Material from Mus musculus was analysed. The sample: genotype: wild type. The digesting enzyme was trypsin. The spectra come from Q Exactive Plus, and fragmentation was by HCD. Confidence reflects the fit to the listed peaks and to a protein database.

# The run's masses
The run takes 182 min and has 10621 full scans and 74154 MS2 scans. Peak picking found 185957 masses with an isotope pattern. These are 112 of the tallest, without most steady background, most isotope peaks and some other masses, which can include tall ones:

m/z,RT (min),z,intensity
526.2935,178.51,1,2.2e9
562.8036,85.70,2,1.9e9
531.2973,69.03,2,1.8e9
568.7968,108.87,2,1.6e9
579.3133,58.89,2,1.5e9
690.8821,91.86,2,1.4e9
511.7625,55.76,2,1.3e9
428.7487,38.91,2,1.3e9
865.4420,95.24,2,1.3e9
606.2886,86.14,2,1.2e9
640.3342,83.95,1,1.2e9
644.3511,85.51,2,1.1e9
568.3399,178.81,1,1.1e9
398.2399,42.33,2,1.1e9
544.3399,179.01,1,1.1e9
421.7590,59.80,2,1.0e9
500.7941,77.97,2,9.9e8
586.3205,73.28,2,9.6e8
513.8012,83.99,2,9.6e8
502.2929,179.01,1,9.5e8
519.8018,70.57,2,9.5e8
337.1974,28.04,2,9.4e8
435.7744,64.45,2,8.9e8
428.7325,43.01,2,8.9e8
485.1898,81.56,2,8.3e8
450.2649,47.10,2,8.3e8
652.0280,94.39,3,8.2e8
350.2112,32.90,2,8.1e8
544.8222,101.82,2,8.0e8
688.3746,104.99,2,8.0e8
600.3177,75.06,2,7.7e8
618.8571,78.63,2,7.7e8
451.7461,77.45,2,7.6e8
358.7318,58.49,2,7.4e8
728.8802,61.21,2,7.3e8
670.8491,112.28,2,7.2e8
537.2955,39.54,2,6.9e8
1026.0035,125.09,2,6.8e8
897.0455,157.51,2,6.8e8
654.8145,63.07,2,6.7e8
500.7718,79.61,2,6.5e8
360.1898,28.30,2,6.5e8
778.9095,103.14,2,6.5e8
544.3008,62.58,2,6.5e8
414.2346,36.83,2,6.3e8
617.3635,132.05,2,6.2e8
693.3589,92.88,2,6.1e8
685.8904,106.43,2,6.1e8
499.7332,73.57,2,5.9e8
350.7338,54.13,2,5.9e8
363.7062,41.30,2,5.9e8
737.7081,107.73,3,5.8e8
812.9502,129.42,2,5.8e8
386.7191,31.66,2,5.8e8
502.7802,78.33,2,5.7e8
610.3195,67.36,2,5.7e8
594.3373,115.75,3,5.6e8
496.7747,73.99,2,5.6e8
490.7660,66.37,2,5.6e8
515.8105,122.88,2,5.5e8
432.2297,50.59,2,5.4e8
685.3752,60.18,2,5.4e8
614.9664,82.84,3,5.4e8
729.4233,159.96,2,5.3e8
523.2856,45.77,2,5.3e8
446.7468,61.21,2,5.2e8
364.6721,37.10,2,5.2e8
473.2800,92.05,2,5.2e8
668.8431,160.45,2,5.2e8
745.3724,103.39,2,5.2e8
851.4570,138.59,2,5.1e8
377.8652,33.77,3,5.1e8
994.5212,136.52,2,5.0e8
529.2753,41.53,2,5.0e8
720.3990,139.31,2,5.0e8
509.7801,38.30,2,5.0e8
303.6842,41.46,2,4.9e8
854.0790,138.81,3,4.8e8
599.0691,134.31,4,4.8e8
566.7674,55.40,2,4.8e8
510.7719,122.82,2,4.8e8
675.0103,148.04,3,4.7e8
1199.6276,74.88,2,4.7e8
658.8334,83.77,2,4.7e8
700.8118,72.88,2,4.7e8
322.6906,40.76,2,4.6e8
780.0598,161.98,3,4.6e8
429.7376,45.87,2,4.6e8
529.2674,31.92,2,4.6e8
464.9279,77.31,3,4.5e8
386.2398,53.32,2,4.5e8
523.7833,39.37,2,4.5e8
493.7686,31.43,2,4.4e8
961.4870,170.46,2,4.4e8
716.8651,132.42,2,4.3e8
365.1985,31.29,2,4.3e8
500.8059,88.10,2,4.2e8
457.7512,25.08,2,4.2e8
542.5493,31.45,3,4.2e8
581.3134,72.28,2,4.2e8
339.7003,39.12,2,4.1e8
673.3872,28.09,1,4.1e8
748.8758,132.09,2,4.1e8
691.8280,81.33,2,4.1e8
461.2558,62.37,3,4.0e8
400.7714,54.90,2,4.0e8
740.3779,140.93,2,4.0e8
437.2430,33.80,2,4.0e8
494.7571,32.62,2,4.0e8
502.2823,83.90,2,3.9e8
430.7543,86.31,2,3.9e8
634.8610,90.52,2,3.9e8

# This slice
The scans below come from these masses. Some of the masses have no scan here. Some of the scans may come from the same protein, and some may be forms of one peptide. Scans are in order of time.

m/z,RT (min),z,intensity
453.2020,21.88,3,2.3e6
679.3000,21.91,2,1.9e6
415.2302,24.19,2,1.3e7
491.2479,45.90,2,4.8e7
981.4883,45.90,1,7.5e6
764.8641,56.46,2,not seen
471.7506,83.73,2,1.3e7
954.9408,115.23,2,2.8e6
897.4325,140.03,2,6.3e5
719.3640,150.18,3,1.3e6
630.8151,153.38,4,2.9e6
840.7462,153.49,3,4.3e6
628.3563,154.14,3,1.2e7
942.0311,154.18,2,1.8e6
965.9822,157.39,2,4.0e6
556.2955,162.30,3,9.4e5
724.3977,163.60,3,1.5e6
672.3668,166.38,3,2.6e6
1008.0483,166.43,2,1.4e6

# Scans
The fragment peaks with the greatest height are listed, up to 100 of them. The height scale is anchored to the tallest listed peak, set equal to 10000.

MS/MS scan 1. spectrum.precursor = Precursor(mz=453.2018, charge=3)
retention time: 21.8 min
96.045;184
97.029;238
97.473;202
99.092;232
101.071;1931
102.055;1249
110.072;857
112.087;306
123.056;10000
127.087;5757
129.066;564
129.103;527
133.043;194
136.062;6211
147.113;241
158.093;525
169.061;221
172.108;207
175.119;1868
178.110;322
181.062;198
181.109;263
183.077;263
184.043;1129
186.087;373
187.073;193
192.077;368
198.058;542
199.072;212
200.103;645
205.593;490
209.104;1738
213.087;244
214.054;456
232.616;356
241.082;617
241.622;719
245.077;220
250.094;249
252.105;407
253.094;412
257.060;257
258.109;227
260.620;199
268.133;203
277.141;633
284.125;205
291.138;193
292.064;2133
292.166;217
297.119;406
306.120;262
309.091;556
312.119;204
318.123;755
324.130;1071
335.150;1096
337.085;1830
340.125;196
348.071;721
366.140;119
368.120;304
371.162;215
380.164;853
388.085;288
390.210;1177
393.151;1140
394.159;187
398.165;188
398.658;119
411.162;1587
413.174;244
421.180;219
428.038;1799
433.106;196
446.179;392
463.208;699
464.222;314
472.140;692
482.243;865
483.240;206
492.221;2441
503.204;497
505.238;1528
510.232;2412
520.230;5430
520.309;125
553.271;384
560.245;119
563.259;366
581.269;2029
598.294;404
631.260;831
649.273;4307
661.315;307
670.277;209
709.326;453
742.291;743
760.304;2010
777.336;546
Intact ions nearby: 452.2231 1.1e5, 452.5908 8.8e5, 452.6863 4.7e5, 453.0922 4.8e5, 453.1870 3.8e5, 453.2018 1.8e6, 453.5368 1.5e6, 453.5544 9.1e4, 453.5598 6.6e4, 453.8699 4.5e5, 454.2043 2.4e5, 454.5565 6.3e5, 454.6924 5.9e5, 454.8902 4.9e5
Assigned peaks:
m/z 101.071: imm Q
m/z 102.055: imm E
m/z 110.072: imm H
m/z 112.087: imm R-NH3
m/z 133.043: imm C(cam)
m/z 158.093: y1-NH3
m/z 175.119: y1
m/z 181.109: a2
m/z 209.104: b2
m/z 252.105: y4-NH3++
m/z 260.620: y4++
m/z 291.138: b6++
m/z 306.120: b3-H2O
m/z 318.123: y2-NH3
m/z 324.130: b3
m/z 335.150: y2
m/z 340.125: int. HDS
m/z 380.164: y6-H2O++
m/z 393.151: b4-H2O
m/z 411.162: b4
m/z 446.179: y3-NH3
m/z 463.208: y3
m/z 492.221: b5-H2O
m/z 503.204: y4-NH3
m/z 510.232: b5
m/z 520.230: y4
m/z 553.271: a6
m/z 563.259: b6-H2O
m/z 581.269: b6
m/z 631.260: y5-H2O
m/z 649.273: y5
m/z 709.326: b7
m/z 760.304: y6-NH3
m/z 777.336: y6
Assignment: AHDSVAQEGQC(cam)R (confidence 0.99)

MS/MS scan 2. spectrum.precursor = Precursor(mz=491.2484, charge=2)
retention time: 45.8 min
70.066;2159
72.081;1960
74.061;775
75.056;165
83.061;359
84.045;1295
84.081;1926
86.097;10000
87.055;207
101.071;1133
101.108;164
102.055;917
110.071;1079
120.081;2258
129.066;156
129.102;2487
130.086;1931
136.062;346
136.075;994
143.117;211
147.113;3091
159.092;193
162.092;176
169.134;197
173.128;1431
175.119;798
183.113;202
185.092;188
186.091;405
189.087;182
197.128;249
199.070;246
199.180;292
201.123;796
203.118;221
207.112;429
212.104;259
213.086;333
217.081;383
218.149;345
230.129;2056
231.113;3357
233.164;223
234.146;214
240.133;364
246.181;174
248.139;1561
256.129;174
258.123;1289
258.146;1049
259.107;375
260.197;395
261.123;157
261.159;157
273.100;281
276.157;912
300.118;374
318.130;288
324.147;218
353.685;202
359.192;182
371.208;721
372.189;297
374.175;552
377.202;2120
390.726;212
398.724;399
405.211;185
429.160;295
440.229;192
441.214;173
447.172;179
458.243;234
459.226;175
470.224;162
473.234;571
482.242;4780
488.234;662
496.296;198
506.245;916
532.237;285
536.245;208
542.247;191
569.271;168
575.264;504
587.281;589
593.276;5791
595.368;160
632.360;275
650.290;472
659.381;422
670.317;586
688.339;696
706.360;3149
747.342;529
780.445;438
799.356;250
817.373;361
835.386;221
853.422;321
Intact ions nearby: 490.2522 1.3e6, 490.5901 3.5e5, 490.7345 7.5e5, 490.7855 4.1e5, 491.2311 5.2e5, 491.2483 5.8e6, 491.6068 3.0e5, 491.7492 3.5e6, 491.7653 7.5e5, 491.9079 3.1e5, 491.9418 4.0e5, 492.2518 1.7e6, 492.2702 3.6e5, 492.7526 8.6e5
Assigned peaks:
m/z 74.061: imm T
m/z 84.045: imm E-H2O
m/z 84.081: imm K-NH3
m/z 86.097: imm L/I
m/z 101.071: a1
m/z 101.108: imm K
m/z 102.055: imm E
m/z 120.081: imm F
m/z 129.102: y1-H2O
m/z 130.086: y1-NH3
m/z 147.113: y1
m/z 173.128: int. LS-CO
m/z 183.113: int. LS-H2O
m/z 189.087: int. SE-CO
m/z 199.070: int. SE-H2O
m/z 201.123: int. LS
m/z 217.081: int. SE
m/z 233.164: int. FL-CO
m/z 248.139: a2
m/z 258.123: b2-H2O
m/z 258.146: y2-H2O
m/z 259.107: b2-NH3
m/z 261.159: int. FL
m/z 276.157: y2
m/z 300.118: int. SET-H2O
m/z 318.130: int. SET
m/z 353.685: y6++
m/z 359.192: y3-H2O
m/z 371.208: b3-H2O
m/z 372.189: b3-NH3
m/z 377.202: y3
m/z 447.172: int. SETE
m/z 458.243: b4-H2O
m/z 459.226: b4-NH3
m/z 482.242: prec-H2O++
m/z 488.234: y4-H2O
m/z 506.245: y4
m/z 575.264: y5-H2O
m/z 587.281: b5-H2O
m/z 593.276: y5
m/z 706.360: y6
m/z 817.373: b7-H2O
m/z 835.386: b7
m/z 853.422: y7
Assignment: QFLSETEK (confidence 0.99)

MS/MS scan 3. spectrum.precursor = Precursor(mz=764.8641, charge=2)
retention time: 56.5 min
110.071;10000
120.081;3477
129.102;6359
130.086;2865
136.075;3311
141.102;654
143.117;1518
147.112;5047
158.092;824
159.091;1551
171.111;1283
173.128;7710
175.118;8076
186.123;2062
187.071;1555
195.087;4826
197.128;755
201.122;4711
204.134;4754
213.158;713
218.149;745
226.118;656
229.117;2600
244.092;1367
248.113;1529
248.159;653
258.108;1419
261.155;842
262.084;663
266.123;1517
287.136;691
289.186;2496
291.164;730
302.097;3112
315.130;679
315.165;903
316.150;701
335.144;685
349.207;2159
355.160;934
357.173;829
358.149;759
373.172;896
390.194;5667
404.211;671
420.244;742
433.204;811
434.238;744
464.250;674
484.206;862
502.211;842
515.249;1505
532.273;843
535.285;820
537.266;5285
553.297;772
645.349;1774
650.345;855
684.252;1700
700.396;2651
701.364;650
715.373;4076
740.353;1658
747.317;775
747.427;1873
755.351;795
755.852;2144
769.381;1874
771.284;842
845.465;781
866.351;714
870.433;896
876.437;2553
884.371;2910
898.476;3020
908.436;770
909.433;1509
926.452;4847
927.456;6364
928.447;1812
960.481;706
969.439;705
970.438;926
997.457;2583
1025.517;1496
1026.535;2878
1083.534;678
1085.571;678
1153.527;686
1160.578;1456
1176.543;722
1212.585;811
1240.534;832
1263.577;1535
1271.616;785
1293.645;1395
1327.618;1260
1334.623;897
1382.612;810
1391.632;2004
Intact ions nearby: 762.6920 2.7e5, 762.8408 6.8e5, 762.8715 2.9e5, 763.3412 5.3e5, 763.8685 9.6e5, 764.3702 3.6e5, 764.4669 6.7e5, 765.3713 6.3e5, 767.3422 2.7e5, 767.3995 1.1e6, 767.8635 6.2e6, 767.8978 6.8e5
Assigned peaks:
m/z 110.071: imm H
m/z 129.102: y1-H2O
m/z 130.086: y1-NH3
m/z 147.112: y1
m/z 195.087: b2
m/z 201.122: y2-NH3
m/z 218.149: y2
m/z 248.113: b3-H2O
m/z 258.108: int. DAA
m/z 266.123: b3
m/z 289.186: y3
m/z 315.130: int. QDA
m/z 316.150: int. DSL
m/z 335.144: b4-H2O
m/z 357.173: int. LQD
m/z 404.211: y4
m/z 515.249: y5-NH3
m/z 532.273: y5
m/z 645.349: y6
m/z 684.252: b7
m/z 755.852: prec-H2O++
m/z 771.284: b8
m/z 845.465: y8
m/z 866.351: b9-H2O
m/z 884.371: b9
m/z 960.481: y9
m/z 997.457: b10
m/z 1176.543: y11
m/z 1240.534: b12
m/z 1263.577: y12
m/z 1334.623: y13
m/z 1382.612: b14
m/z 1391.632: y14
Assignment: HGASSEDSLLQDAAK (confidence 0.99)

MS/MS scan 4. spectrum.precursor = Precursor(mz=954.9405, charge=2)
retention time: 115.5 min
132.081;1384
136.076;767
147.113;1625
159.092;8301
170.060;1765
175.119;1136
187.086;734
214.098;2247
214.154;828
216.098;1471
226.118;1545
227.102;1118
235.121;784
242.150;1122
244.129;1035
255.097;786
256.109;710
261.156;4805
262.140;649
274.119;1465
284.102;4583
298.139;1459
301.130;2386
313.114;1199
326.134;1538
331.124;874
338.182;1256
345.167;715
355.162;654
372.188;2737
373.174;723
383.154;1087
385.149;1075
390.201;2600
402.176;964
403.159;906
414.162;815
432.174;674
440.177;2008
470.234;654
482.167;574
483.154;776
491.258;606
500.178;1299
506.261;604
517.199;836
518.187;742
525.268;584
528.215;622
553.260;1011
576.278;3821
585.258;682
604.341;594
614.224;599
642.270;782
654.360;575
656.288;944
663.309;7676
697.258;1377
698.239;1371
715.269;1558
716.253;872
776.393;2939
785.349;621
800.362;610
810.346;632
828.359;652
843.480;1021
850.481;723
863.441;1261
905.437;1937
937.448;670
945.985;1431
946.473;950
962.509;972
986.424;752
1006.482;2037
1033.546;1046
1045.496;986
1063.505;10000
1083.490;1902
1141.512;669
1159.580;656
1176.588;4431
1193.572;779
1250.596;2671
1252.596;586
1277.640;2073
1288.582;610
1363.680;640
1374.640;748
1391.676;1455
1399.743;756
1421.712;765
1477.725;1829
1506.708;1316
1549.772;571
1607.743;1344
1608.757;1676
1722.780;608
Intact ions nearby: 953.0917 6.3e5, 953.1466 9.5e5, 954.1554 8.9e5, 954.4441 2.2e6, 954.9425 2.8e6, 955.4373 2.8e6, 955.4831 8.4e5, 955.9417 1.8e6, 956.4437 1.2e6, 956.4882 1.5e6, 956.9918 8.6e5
Assigned peaks:
m/z 147.113: y1
m/z 159.092: imm W
m/z 216.098: int. NT
m/z 244.129: y2-NH3
m/z 256.109: int. SW-H2O
m/z 261.156: y2
m/z 274.119: int. SW
m/z 284.102: b2-NH3
m/z 301.130: b2
m/z 313.114: int. NTD-H2O
m/z 331.124: int. NTD
m/z 372.188: y3-H2O
m/z 373.174: y3-NH3
m/z 385.149: b3-NH3
m/z 390.201: y3
m/z 402.176: b3
m/z 403.159: int. SWE
m/z 432.174: int. TDNT
m/z 500.178: b4-NH3
m/z 517.199: b4
m/z 576.278: y4
m/z 614.224: b5-NH3
m/z 663.309: y5
m/z 715.269: b6-NH3
m/z 776.393: y6
m/z 828.359: b7-NH3
m/z 905.437: y7
m/z 986.424: b9-NH3
m/z 1006.482: y8
m/z 1045.496: y9-H2O
m/z 1063.505: y9
m/z 1176.588: y10
m/z 1277.640: y11
m/z 1374.640: y12-NH3
m/z 1391.676: y12
m/z 1506.708: y13
m/z 1607.743: y14
m/z 1608.757: y14 isotope
Assignment: WNTDNTLGTEISWENK with an M+1 precursor (confidence 0.90)

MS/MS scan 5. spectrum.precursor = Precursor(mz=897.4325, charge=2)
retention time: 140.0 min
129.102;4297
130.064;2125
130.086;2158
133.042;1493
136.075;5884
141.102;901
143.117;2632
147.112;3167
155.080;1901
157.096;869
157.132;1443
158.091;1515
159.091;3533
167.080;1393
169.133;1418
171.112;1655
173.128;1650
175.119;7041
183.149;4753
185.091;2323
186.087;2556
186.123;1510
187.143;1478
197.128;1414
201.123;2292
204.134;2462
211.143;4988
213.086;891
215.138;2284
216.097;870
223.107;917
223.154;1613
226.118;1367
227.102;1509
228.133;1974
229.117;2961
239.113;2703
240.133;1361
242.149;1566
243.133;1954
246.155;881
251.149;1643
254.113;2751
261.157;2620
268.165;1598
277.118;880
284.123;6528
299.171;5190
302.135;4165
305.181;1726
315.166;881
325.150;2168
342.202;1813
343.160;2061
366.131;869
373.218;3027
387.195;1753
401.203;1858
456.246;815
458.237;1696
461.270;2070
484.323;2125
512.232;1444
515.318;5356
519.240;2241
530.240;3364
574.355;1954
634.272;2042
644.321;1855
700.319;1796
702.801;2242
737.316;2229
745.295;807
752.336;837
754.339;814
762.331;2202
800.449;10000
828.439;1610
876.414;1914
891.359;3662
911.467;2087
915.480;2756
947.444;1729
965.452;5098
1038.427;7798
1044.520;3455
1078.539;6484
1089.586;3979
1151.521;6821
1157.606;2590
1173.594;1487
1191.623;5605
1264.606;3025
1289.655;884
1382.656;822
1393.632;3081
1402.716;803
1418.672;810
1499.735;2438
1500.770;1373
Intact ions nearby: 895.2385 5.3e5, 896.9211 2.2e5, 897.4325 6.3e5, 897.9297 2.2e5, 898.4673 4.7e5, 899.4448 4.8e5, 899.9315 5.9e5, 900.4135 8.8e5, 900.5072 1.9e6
Assigned peaks:
m/z 129.102: y1-H2O
m/z 130.086: y1-NH3
m/z 147.112: y1
m/z 284.123: b3-H2O
m/z 302.135: b3
m/z 342.202: int. VEI
m/z 387.195: y3-H2O
m/z 401.203: b4
m/z 512.232: b5-H2O
m/z 519.240: y4
m/z 530.240: b5
m/z 634.272: y5
m/z 745.295: y6-NH3
m/z 762.331: y6
m/z 891.359: y7
m/z 1038.427: y8
m/z 1151.521: y9
m/z 1264.606: y10
m/z 1393.632: y11
Assignment: DSVVEILFEQDNEEK (confidence 0.90)

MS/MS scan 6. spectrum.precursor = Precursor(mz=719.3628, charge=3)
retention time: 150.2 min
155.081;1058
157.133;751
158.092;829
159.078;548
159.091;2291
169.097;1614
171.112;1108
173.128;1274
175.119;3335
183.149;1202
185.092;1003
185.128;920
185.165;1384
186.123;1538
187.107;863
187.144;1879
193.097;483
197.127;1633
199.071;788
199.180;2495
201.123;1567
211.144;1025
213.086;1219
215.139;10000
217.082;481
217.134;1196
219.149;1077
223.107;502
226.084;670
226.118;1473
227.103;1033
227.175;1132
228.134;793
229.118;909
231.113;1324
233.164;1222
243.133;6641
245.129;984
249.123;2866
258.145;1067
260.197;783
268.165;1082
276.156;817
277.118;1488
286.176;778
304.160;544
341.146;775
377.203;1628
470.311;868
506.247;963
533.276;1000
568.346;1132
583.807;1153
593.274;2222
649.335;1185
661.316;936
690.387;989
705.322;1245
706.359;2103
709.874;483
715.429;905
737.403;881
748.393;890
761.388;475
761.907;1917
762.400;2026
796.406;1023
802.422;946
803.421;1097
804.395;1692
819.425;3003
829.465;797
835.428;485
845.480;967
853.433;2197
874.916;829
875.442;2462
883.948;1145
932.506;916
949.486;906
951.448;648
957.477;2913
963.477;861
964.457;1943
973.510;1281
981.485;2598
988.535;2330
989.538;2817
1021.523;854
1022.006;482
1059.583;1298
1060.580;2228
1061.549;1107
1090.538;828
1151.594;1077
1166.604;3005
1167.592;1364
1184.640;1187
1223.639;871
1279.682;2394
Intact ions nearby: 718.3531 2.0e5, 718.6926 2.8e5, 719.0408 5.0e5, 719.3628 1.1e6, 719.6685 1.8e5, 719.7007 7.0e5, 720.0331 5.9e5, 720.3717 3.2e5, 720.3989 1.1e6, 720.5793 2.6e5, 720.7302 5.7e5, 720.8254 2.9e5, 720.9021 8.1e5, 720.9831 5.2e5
Compared with scan 2, this peptide measures about 1174.58 Da heavier. Recurring here: scan 2's y2, y3, y4, y5, y6 and y7.
Assigned peaks:
m/z 215.139: a2
m/z 243.133: b2
m/z 258.145: y2-H2O
m/z 276.156: y2
m/z 377.203: y3
m/z 506.247: y4
m/z 583.807: y9++
m/z 593.274: y5
m/z 706.359: y6
m/z 761.907: y13++
m/z 819.425: y14++
m/z 835.428: y7-H2O
m/z 853.433: y7
m/z 875.442: y15-NH3++
m/z 883.948: y15++
m/z 957.477: y16++
m/z 963.477: y8-H2O
m/z 964.457: y8-NH3
m/z 981.485: y8
m/z 1022.006: y17++
m/z 1166.604: y9
m/z 1279.682: y10
Assignment: LEFEDGSVLK(cam)QFLSETEK (confidence 0.90)

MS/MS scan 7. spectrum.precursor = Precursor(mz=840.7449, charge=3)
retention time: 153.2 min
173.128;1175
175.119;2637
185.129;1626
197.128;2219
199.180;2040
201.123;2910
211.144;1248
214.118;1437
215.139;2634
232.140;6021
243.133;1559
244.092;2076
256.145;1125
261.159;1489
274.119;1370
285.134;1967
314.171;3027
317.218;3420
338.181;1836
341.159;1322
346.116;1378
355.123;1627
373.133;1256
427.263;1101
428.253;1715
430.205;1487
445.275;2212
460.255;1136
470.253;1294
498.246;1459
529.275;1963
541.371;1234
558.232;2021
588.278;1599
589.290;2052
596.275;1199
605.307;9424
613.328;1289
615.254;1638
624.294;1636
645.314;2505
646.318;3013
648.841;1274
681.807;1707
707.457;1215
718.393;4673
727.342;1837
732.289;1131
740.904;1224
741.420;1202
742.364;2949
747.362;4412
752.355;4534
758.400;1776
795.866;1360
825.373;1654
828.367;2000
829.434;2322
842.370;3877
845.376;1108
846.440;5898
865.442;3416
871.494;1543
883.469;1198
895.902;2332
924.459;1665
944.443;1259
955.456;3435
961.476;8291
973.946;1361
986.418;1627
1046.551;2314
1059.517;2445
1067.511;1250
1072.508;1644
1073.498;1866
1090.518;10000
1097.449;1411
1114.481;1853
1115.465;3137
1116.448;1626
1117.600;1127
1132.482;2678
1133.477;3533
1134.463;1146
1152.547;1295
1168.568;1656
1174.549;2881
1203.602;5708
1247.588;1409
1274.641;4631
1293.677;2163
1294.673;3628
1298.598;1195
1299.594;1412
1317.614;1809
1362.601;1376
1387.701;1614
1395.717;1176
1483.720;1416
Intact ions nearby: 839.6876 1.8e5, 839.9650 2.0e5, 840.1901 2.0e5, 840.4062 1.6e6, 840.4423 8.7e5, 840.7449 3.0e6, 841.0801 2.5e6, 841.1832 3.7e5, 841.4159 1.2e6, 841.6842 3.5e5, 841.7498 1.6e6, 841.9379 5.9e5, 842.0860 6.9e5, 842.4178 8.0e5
Assigned peaks:
m/z 175.119: y1
m/z 214.118: b2
m/z 232.140: y2
m/z 460.255: y4
m/z 470.253: a4
m/z 498.246: b4
m/z 589.290: y5
m/z 645.314: b5
m/z 752.355: y6
m/z 758.400: b6
m/z 825.373: y14++
m/z 865.442: y7
m/z 871.494: b7
m/z 1059.517: y9
m/z 1174.549: y10
Assignment: VNFHFILFN(deam)NVDGHLYELDGR (confidence 0.55); else VNFHFILFNN(deam)VDGHLYELDGR (confidence 0.40)
The site of the modification is ambiguous.
Probably mixed in: WNTDNTLGTEIAIEDQIC(cam)QGLK (3+, m/z 840.41): y3 317.218, y4 445.275, y5 605.307, y6 718.393, b7 845.376, y8 961.476, y9 1090.518, y10 1203.602, y11 1274.641

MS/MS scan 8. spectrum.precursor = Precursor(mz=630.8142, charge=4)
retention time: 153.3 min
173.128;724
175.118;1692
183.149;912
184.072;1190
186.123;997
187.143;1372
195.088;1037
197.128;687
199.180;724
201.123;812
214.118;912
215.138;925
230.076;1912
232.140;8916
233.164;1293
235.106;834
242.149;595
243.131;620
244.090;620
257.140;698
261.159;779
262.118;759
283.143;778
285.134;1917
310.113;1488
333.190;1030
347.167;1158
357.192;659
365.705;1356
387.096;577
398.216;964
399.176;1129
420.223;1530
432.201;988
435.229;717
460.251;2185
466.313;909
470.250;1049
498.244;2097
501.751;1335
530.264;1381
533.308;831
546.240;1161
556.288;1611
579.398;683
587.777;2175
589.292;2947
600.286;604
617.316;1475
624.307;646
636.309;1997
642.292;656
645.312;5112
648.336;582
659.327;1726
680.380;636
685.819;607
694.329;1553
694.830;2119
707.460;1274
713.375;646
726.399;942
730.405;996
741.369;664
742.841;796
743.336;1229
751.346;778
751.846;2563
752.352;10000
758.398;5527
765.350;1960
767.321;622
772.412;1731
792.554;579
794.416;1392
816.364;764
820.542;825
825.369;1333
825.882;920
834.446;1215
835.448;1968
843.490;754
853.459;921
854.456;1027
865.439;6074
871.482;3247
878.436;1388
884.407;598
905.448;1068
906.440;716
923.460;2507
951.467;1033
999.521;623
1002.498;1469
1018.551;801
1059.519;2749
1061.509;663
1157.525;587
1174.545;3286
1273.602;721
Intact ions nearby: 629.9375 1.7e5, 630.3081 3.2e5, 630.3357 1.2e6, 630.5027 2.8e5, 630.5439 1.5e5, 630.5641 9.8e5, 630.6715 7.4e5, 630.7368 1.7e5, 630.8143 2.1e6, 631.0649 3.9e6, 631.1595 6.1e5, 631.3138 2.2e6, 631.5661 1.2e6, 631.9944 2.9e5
Assigned peaks:
m/z 175.118: y1
m/z 186.123: a2
m/z 195.088: int. GH
m/z 214.118: b2
m/z 230.076: int. N(deam)N
m/z 232.140: y2
m/z 233.164: int. FI-CO
m/z 257.140: int. FH-CO
m/z 261.159: int. FI
m/z 262.118: int. NF
m/z 285.134: int. FH
m/z 310.113: int. DGH
m/z 333.190: a3
m/z 347.167: y3
m/z 398.216: int. HFI
m/z 399.176: int. NFH
m/z 432.201: int. FHF
m/z 460.251: y4
m/z 470.250: a4
m/z 498.244: b4
m/z 501.751: y8++
m/z 530.264: y9++
m/z 587.777: y10++
m/z 589.292: y5
m/z 617.316: a5
m/z 624.307: b10++
m/z 645.312: b5
m/z 685.819: y12-NH3++
m/z 694.329: y12++
m/z 694.830: y12++ isotope
m/z 730.405: a6
m/z 741.369: b6-NH3
m/z 742.841: y13-H2O++
m/z 743.336: y13-NH3++
m/z 751.846: y13++
m/z 752.352: y6
m/z 758.398: b6
m/z 843.490: a7
m/z 854.456: b7-NH3
m/z 865.439: y7
m/z 871.482: b7
m/z 1002.498: y8
m/z 1018.551: b8
m/z 1059.519: y9
m/z 1157.525: y10-NH3
m/z 1174.545: y10
m/z 1273.602: y11
Assignment: VNFHFILFN(deam)NVDGHLYELDGR (confidence 0.65); else VNFHFILFNN(deam)VDGHLYELDGR (confidence 0.35)
The site of the modification is ambiguous.

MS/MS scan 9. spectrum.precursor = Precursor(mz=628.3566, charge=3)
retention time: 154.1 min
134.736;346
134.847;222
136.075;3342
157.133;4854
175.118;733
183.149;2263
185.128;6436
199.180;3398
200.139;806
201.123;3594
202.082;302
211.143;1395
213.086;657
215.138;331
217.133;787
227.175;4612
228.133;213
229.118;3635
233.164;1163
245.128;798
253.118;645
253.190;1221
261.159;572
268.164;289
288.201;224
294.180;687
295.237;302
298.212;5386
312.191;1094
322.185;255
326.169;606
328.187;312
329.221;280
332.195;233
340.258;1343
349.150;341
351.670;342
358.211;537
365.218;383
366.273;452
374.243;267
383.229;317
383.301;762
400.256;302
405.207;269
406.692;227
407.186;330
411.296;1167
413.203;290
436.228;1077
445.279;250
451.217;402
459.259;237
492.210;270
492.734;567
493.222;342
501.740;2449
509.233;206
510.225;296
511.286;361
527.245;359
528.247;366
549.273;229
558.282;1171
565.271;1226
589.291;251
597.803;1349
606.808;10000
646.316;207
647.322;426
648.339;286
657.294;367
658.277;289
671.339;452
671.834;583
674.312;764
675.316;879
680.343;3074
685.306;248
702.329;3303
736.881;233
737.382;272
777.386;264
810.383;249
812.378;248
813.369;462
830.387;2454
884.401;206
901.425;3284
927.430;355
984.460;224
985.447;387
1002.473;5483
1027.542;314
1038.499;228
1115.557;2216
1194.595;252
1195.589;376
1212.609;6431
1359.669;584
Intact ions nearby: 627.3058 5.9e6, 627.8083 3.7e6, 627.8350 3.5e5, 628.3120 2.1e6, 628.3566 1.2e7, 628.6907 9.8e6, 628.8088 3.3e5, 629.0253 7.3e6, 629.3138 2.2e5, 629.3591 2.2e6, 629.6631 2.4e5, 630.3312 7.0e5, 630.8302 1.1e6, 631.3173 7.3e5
Assigned peaks:
m/z 157.133: a2
m/z 175.118: y1
m/z 183.149: int. PL-CO
m/z 185.128: b2
m/z 199.180: int. LL-CO
m/z 211.143: int. PL
m/z 215.138: int. LT
m/z 217.133: int. FP-CO
m/z 227.175: int. LL
m/z 233.164: int. LF-CO
m/z 245.128: int. FP
m/z 261.159: int. LF
m/z 294.180: int. PLT-H2O
m/z 298.212: b3
m/z 312.191: int. PLT
m/z 322.185: y2
m/z 340.258: int. LLL
m/z 351.670: y5++
m/z 358.211: int. LFP
m/z 374.243: int. LLF
m/z 383.229: int. PLTA
m/z 383.301: a4
m/z 406.692: y6-H2O++
m/z 407.186: y6-NH3++
m/z 411.296: b4
m/z 436.228: y3
m/z 451.217: y7++
m/z 459.259: int. FPLT
m/z 492.734: y8-H2O++
m/z 493.222: y8-NH3++
m/z 501.740: y8++
m/z 511.286: int. PLTAQ
m/z 549.273: y9-H2O++
m/z 558.282: y9++
m/z 565.271: y4
m/z 597.803: y10-H2O++
m/z 606.808: y10++
m/z 671.339: y11-H2O++
m/z 671.834: y11-NH3++
m/z 680.343: y11++
m/z 685.306: y5-NH3
m/z 702.329: y5
m/z 736.881: y12++
m/z 737.382: y12++ isotope
m/z 812.378: y6-H2O
m/z 813.369: y6-NH3
m/z 830.387: y6
m/z 884.401: y7-NH3
m/z 901.425: y7
m/z 984.460: y8-H2O
m/z 985.447: y8-NH3
m/z 1002.473: y8
m/z 1115.557: y9
m/z 1194.595: y10-H2O
m/z 1195.589: y10-NH3
m/z 1212.609: y10
m/z 1359.669: y11
Assignment: ALLLLFPLTAQHENFR (confidence 0.99)

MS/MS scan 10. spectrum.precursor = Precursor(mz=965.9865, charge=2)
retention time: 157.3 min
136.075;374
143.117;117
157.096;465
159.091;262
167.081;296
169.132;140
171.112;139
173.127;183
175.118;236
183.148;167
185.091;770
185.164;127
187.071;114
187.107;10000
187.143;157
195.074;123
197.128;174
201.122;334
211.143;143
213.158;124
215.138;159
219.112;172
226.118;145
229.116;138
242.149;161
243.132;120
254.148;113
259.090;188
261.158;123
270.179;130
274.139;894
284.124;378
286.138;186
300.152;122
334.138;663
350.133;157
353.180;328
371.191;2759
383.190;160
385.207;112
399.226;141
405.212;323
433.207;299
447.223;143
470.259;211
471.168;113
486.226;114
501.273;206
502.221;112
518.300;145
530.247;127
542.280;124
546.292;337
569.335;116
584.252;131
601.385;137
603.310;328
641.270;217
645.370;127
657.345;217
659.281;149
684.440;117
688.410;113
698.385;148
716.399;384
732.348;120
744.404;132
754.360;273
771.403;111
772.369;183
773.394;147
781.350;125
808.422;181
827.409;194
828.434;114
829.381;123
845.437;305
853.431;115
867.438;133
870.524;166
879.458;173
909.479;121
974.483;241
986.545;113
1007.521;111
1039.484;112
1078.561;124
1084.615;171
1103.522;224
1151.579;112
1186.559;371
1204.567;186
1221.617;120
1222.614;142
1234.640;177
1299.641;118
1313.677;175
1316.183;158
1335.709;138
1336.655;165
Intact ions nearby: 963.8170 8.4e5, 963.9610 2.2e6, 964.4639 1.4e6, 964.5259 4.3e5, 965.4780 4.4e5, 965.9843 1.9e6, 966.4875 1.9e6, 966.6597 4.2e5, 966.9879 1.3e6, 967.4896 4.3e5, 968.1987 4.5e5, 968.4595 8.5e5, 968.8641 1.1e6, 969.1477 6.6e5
Assigned peaks:
m/z 143.117: int. LG-CO
m/z 157.096: int. PS-CO
m/z 167.081: int. PS-H2O
m/z 169.132: int. VP-CO
m/z 171.112: int. LG
m/z 185.091: int. PS
m/z 185.164: int. VL-CO
m/z 187.071: int. AD
m/z 187.107: y2
m/z 187.143: int. TL-CO
m/z 197.128: int. VP
m/z 213.158: int. VL
m/z 215.138: int. TL
m/z 219.112: b2
m/z 243.132: int. LE
m/z 259.090: int. EE
m/z 270.179: int. VLG
m/z 274.139: y3
m/z 286.138: int. ADV
m/z 300.152: int. GLE
m/z 334.138: b3
m/z 353.180: y4-H2O
m/z 371.191: y4
m/z 385.207: int. DVLG
m/z 405.212: a4
m/z 433.207: b4
m/z 470.259: y5
m/z 546.292: b5
m/z 603.310: b6
m/z 698.385: b7-H2O
m/z 716.399: b7
m/z 845.437: b8
m/z 974.483: b9
m/z 1103.522: b10
m/z 1186.559: b11-H2O
m/z 1204.567: b11
m/z 1299.641: b12-H2O
Assignment: FADVLGLEEETLGSVPSPA (confidence 0.99)

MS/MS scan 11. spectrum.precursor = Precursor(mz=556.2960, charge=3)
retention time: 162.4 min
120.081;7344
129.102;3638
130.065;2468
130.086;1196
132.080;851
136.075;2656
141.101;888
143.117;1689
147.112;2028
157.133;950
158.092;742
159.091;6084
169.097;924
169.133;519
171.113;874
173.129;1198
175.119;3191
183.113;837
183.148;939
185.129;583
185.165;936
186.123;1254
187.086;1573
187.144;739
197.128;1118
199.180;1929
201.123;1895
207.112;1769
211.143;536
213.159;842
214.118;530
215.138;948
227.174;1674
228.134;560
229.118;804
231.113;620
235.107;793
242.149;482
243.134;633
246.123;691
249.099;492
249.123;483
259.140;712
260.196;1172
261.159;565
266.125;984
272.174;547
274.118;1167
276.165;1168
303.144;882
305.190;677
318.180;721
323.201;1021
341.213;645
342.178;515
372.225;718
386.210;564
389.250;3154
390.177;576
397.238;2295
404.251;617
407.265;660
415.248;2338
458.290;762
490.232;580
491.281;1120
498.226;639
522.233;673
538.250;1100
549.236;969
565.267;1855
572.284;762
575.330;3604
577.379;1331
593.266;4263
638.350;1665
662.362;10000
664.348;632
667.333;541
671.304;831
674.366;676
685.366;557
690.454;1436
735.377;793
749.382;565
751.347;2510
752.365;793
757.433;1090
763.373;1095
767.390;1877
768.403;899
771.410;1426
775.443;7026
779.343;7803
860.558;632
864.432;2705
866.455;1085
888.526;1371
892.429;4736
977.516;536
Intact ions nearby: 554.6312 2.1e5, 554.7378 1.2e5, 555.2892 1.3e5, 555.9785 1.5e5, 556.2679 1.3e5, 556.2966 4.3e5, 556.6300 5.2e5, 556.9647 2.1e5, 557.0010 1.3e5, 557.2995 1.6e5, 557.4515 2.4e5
Assigned peaks:
m/z 136.075: imm Y
m/z 158.092: y1-NH3
m/z 159.091: imm W
m/z 175.119: y1
m/z 186.123: y3-H2O++
m/z 259.140: y2-NH3
m/z 276.165: y2
m/z 372.225: y3-NH3
m/z 389.250: y3
m/z 390.177: b6++
m/z 522.233: b4
m/z 575.330: y4
m/z 593.266: b5
m/z 662.362: y5
m/z 751.347: a6
m/z 757.433: y6-H2O
m/z 775.443: y6
m/z 779.343: b6
m/z 864.432: a7
m/z 888.526: y7
m/z 892.429: b7
Assignment: DRSYAWLLSWLTR (confidence 0.99)

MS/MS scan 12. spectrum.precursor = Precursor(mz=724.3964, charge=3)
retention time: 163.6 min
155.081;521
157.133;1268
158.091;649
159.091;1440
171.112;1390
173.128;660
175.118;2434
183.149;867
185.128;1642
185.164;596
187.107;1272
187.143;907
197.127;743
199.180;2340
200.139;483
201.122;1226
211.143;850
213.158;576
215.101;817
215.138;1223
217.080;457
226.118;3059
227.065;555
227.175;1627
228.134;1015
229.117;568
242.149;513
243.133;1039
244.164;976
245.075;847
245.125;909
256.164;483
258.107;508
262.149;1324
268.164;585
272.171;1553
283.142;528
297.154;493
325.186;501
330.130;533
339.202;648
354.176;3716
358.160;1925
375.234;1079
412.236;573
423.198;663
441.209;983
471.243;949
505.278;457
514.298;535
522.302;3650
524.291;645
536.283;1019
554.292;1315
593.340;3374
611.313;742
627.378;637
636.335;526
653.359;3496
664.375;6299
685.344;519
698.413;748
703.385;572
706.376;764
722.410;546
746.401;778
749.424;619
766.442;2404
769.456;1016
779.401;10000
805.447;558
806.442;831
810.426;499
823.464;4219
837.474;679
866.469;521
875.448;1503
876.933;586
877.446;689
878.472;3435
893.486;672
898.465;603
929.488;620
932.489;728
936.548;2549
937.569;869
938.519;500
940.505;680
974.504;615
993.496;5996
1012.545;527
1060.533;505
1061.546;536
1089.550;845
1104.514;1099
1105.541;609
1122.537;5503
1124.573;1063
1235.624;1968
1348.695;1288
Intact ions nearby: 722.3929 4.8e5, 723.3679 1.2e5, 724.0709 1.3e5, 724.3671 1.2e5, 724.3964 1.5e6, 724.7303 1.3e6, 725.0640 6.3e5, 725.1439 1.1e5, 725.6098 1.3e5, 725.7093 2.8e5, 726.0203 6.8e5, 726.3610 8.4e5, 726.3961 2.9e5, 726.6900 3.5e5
Assigned peaks:
m/z 158.091: y1-NH3
m/z 171.112: b2
m/z 173.128: int. SL-CO
m/z 175.118: y1
m/z 185.164: int. LV-CO
m/z 187.107: int. DV-CO
m/z 199.180: int. LL-CO
m/z 201.122: int. SL
m/z 213.158: int. LV
m/z 215.101: int. DV
m/z 215.138: int. LE-CO
m/z 217.080: int. ED-CO
m/z 226.118: int. PQ
m/z 227.065: int. ED-H2O
m/z 227.175: int. LL
m/z 243.133: int. LE
m/z 245.075: int. ED
m/z 245.125: y2-NH3
m/z 258.107: int. DAA
m/z 262.149: y2
m/z 268.164: b3
m/z 297.154: int. APQ
m/z 330.130: int. DVD
m/z 354.176: int. PQQ
m/z 358.160: int. LED
m/z 375.234: y3
m/z 441.209: int. PQQS
m/z 471.243: int. LLED
m/z 505.278: y4-NH3
m/z 522.302: y4
m/z 554.292: int. PQQSL
m/z 593.340: y5
m/z 611.313: b6
m/z 653.359: int. PQQSLV
m/z 664.375: y6
m/z 779.401: y7
m/z 805.447: b8-H2O
m/z 806.442: b8-NH3
m/z 823.464: b8
m/z 878.472: y8
m/z 936.548: b9
m/z 993.496: y9
m/z 1122.537: y10
m/z 1235.624: y11
m/z 1348.695: y12
Assignment: VAPQQSLVLLEDVDAAFLSR (confidence 0.99)

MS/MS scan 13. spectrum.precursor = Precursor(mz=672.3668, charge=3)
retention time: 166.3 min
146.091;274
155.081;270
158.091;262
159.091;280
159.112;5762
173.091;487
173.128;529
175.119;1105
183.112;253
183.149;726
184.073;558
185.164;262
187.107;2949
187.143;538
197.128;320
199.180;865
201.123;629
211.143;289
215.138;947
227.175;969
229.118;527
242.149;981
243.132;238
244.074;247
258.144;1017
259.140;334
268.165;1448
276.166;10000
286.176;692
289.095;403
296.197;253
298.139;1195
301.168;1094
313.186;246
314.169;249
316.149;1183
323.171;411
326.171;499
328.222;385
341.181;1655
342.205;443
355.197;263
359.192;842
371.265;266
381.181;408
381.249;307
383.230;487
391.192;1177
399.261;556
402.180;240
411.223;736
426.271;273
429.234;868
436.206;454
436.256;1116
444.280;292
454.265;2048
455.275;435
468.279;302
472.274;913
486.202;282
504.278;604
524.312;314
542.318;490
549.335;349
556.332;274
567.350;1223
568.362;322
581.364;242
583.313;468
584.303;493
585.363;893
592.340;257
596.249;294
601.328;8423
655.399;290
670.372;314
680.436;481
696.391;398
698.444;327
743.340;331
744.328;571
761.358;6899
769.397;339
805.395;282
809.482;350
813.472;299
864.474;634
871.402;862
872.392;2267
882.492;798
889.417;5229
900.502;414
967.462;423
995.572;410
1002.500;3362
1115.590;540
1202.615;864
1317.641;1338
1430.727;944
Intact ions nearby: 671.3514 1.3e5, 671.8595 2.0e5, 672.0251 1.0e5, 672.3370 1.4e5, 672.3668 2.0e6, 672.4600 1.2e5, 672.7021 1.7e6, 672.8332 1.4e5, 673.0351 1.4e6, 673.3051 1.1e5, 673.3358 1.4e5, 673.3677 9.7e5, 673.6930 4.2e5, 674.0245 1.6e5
Assigned peaks:
m/z 155.081: int. AT-H2O
m/z 158.091: y1-NH3
m/z 159.112: a2
m/z 173.091: int. AT
m/z 173.128: int. SL-CO
m/z 175.119: y1
m/z 183.112: int. SL-H2O
m/z 183.149: int. PI-CO
m/z 187.107: b2
m/z 187.143: int. TL-CO
m/z 197.128: int. TL-H2O
m/z 199.180: int. LI-CO
m/z 201.123: int. SL
m/z 211.143: int. PI
m/z 215.138: int. TL
m/z 227.175: int. LI
m/z 229.118: int. LD
m/z 242.149: int. LQ
m/z 258.144: b3
m/z 259.140: y2-NH3
m/z 268.165: int. ATL-H2O
m/z 276.166: y2
m/z 286.176: int. ATL
m/z 289.095: int. QC(cam)
m/z 298.139: int. LDS-H2O
m/z 301.168: y5++
m/z 316.149: int. LDS
m/z 326.171: int. PID
m/z 328.222: int. TLI
m/z 341.181: b4-H2O
m/z 359.192: b4
m/z 381.181: y6++
m/z 391.192: y3
m/z 399.261: int. ATLI
m/z 402.180: int. LQC(cam)
m/z 429.234: int. ILDS
m/z 436.206: y7-H2O++
m/z 444.280: a5
m/z 454.265: b5-H2O
m/z 472.274: b5
m/z 486.202: int. C(cam)PID
m/z 504.278: y4
m/z 567.350: b6-H2O
m/z 583.313: y5-H2O
m/z 584.303: y5-NH3
m/z 585.363: b6
m/z 601.328: y5
m/z 680.436: b7-H2O
m/z 698.444: b7
m/z 744.328: y6-NH3
m/z 761.358: y6
m/z 813.472: b8
m/z 871.402: y7-H2O
m/z 872.392: y7-NH3
m/z 882.492: b9-H2O
m/z 889.417: y7
m/z 900.502: b9
m/z 995.572: b10-H2O
m/z 1002.500: y8
m/z 1115.590: y9
m/z 1202.615: y10
m/z 1317.641: y11
m/z 1430.727: y12
Assignment: SVATLILDSLLQC(cam)PIDTR (confidence 0.99)

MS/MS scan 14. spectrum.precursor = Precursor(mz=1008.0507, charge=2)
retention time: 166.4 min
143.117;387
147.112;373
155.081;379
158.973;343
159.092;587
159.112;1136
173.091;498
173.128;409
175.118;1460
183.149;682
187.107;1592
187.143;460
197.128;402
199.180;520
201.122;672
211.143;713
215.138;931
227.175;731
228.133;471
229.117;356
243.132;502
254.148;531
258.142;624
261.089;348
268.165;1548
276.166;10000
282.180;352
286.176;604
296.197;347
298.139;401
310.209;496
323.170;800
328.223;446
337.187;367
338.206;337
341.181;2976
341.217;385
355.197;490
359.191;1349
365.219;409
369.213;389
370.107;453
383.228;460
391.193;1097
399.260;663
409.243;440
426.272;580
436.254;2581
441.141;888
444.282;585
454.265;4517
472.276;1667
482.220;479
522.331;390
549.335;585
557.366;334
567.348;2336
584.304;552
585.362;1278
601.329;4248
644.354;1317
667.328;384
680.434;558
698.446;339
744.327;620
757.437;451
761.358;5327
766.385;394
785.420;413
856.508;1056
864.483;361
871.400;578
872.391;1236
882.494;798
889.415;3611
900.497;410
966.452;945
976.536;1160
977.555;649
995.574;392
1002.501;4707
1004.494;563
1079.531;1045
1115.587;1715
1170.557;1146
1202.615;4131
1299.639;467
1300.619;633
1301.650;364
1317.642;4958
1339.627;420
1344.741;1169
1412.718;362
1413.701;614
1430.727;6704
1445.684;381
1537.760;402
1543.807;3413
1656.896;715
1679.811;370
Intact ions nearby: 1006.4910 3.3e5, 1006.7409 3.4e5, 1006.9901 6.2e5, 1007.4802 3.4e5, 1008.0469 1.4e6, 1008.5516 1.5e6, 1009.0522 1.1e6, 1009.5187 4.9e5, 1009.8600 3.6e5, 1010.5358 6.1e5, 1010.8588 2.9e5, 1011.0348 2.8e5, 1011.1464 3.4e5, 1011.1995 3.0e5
The same neutral mass as scan 13, in a different charge state and at about the same time. Shared peaks include that scan's y5, y6, y7, y8, y9, y10, y11 and y12.
Assigned peaks:
m/z 155.081: int. AT-H2O
m/z 159.112: a2
m/z 173.091: int. AT
m/z 173.128: int. SL-CO
m/z 175.118: y1
m/z 183.149: int. PI-CO
m/z 187.107: b2
m/z 187.143: int. TL-CO
m/z 197.128: int. TL-H2O
m/z 199.180: int. LI-CO
m/z 201.122: int. SL
m/z 211.143: int. PI
m/z 215.138: int. TL
m/z 227.175: int. LI
m/z 229.117: int. LD
m/z 258.142: b3
m/z 268.165: int. ATL-H2O
m/z 276.166: y2
m/z 286.176: int. ATL
m/z 310.209: int. TLI-H2O
m/z 328.223: int. TLI
m/z 341.181: b4-H2O
m/z 359.191: b4
m/z 391.193: y3
m/z 399.260: int. ATLI
m/z 444.282: a5
m/z 454.265: b5-H2O
m/z 472.276: b5
m/z 557.366: a6
m/z 567.348: b6-H2O
m/z 584.304: y5-NH3
m/z 585.362: b6
m/z 601.329: y5
m/z 680.434: b7-H2O
m/z 698.446: b7
m/z 744.327: y6-NH3
m/z 761.358: y6
m/z 871.400: y7-H2O
m/z 872.391: y7-NH3
m/z 882.494: b9-H2O
m/z 889.415: y7
m/z 900.497: b9
m/z 995.574: b10-H2O
m/z 1002.501: y8
m/z 1115.587: y9
m/z 1202.615: y10
m/z 1299.639: y11-H2O
m/z 1300.619: y11-NH3
m/z 1317.642: y11
m/z 1412.718: y12-H2O
m/z 1413.701: y12-NH3
m/z 1430.727: y12
m/z 1543.807: y13
m/z 1656.896: y14
Assignment: SVATLILDSLLQC(cam)PIDTR (confidence 0.99)

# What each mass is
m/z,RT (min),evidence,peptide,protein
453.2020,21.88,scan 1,AHDSVAQEGQC(cam)R,Uchl1
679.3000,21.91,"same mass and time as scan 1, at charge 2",AHDSVAQEGQC(cam)R,Uchl1
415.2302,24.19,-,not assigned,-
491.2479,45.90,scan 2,QFLSETEK,Uchl1
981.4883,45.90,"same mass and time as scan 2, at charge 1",QFLSETEK,Uchl1
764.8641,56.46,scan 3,HGASSEDSLLQDAAK,Uchl1
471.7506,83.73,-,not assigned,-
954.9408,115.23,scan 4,WNTDNTLGTEISWENK with an M+1 precursor,Vdac3
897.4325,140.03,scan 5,DSVVEILFEQDNEEK,Actr10
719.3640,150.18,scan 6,LEFEDGSVLK(cam)QFLSETEK,Uchl1
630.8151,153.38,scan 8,VNFHFILFN(deam)NVDGHLYELDGR (site uncertain),Uchl1
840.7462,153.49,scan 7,VNFHFILFN(deam)NVDGHLYELDGR (site uncertain),Uchl1
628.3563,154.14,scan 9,ALLLLFPLTAQHENFR,Uchl1
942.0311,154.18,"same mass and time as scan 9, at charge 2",ALLLLFPLTAQHENFR,Uchl1
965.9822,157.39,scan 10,FADVLGLEEETLGSVPSPA,Uchl1
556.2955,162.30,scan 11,DRSYAWLLSWLTR,Bcs1l
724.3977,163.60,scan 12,VAPQQSLVLLEDVDAAFLSR,Bcs1l
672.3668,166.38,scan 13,SVATLILDSLLQC(cam)PIDTR,Actr10
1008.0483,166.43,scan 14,SVATLILDSLLQC(cam)PIDTR,Actr10

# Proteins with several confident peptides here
- Scans 1, 2, 3, 6, 7, 8, 9 and 10: 7 peptides of Ubiquitin carboxyl-terminal hydrolase isozyme L1 (Uchl1, Q9R0P9). These scans cover residues 28-46, 48-63, 106-123, 142-153, 158-178 and 185-199 of its 223 residues.
- Scans 5, 13 and 14: 2 peptides of Actin-related protein 10 (Actr10, Q9QZB7). These scans cover residues 264-296 of its 417 residues.
- Scans 11 and 12: 2 peptides of Mitochondrial chaperone BCS1 (Bcs1l, Q9CZP5). These scans cover residues 57-69 and 272-291 of its 418 residues.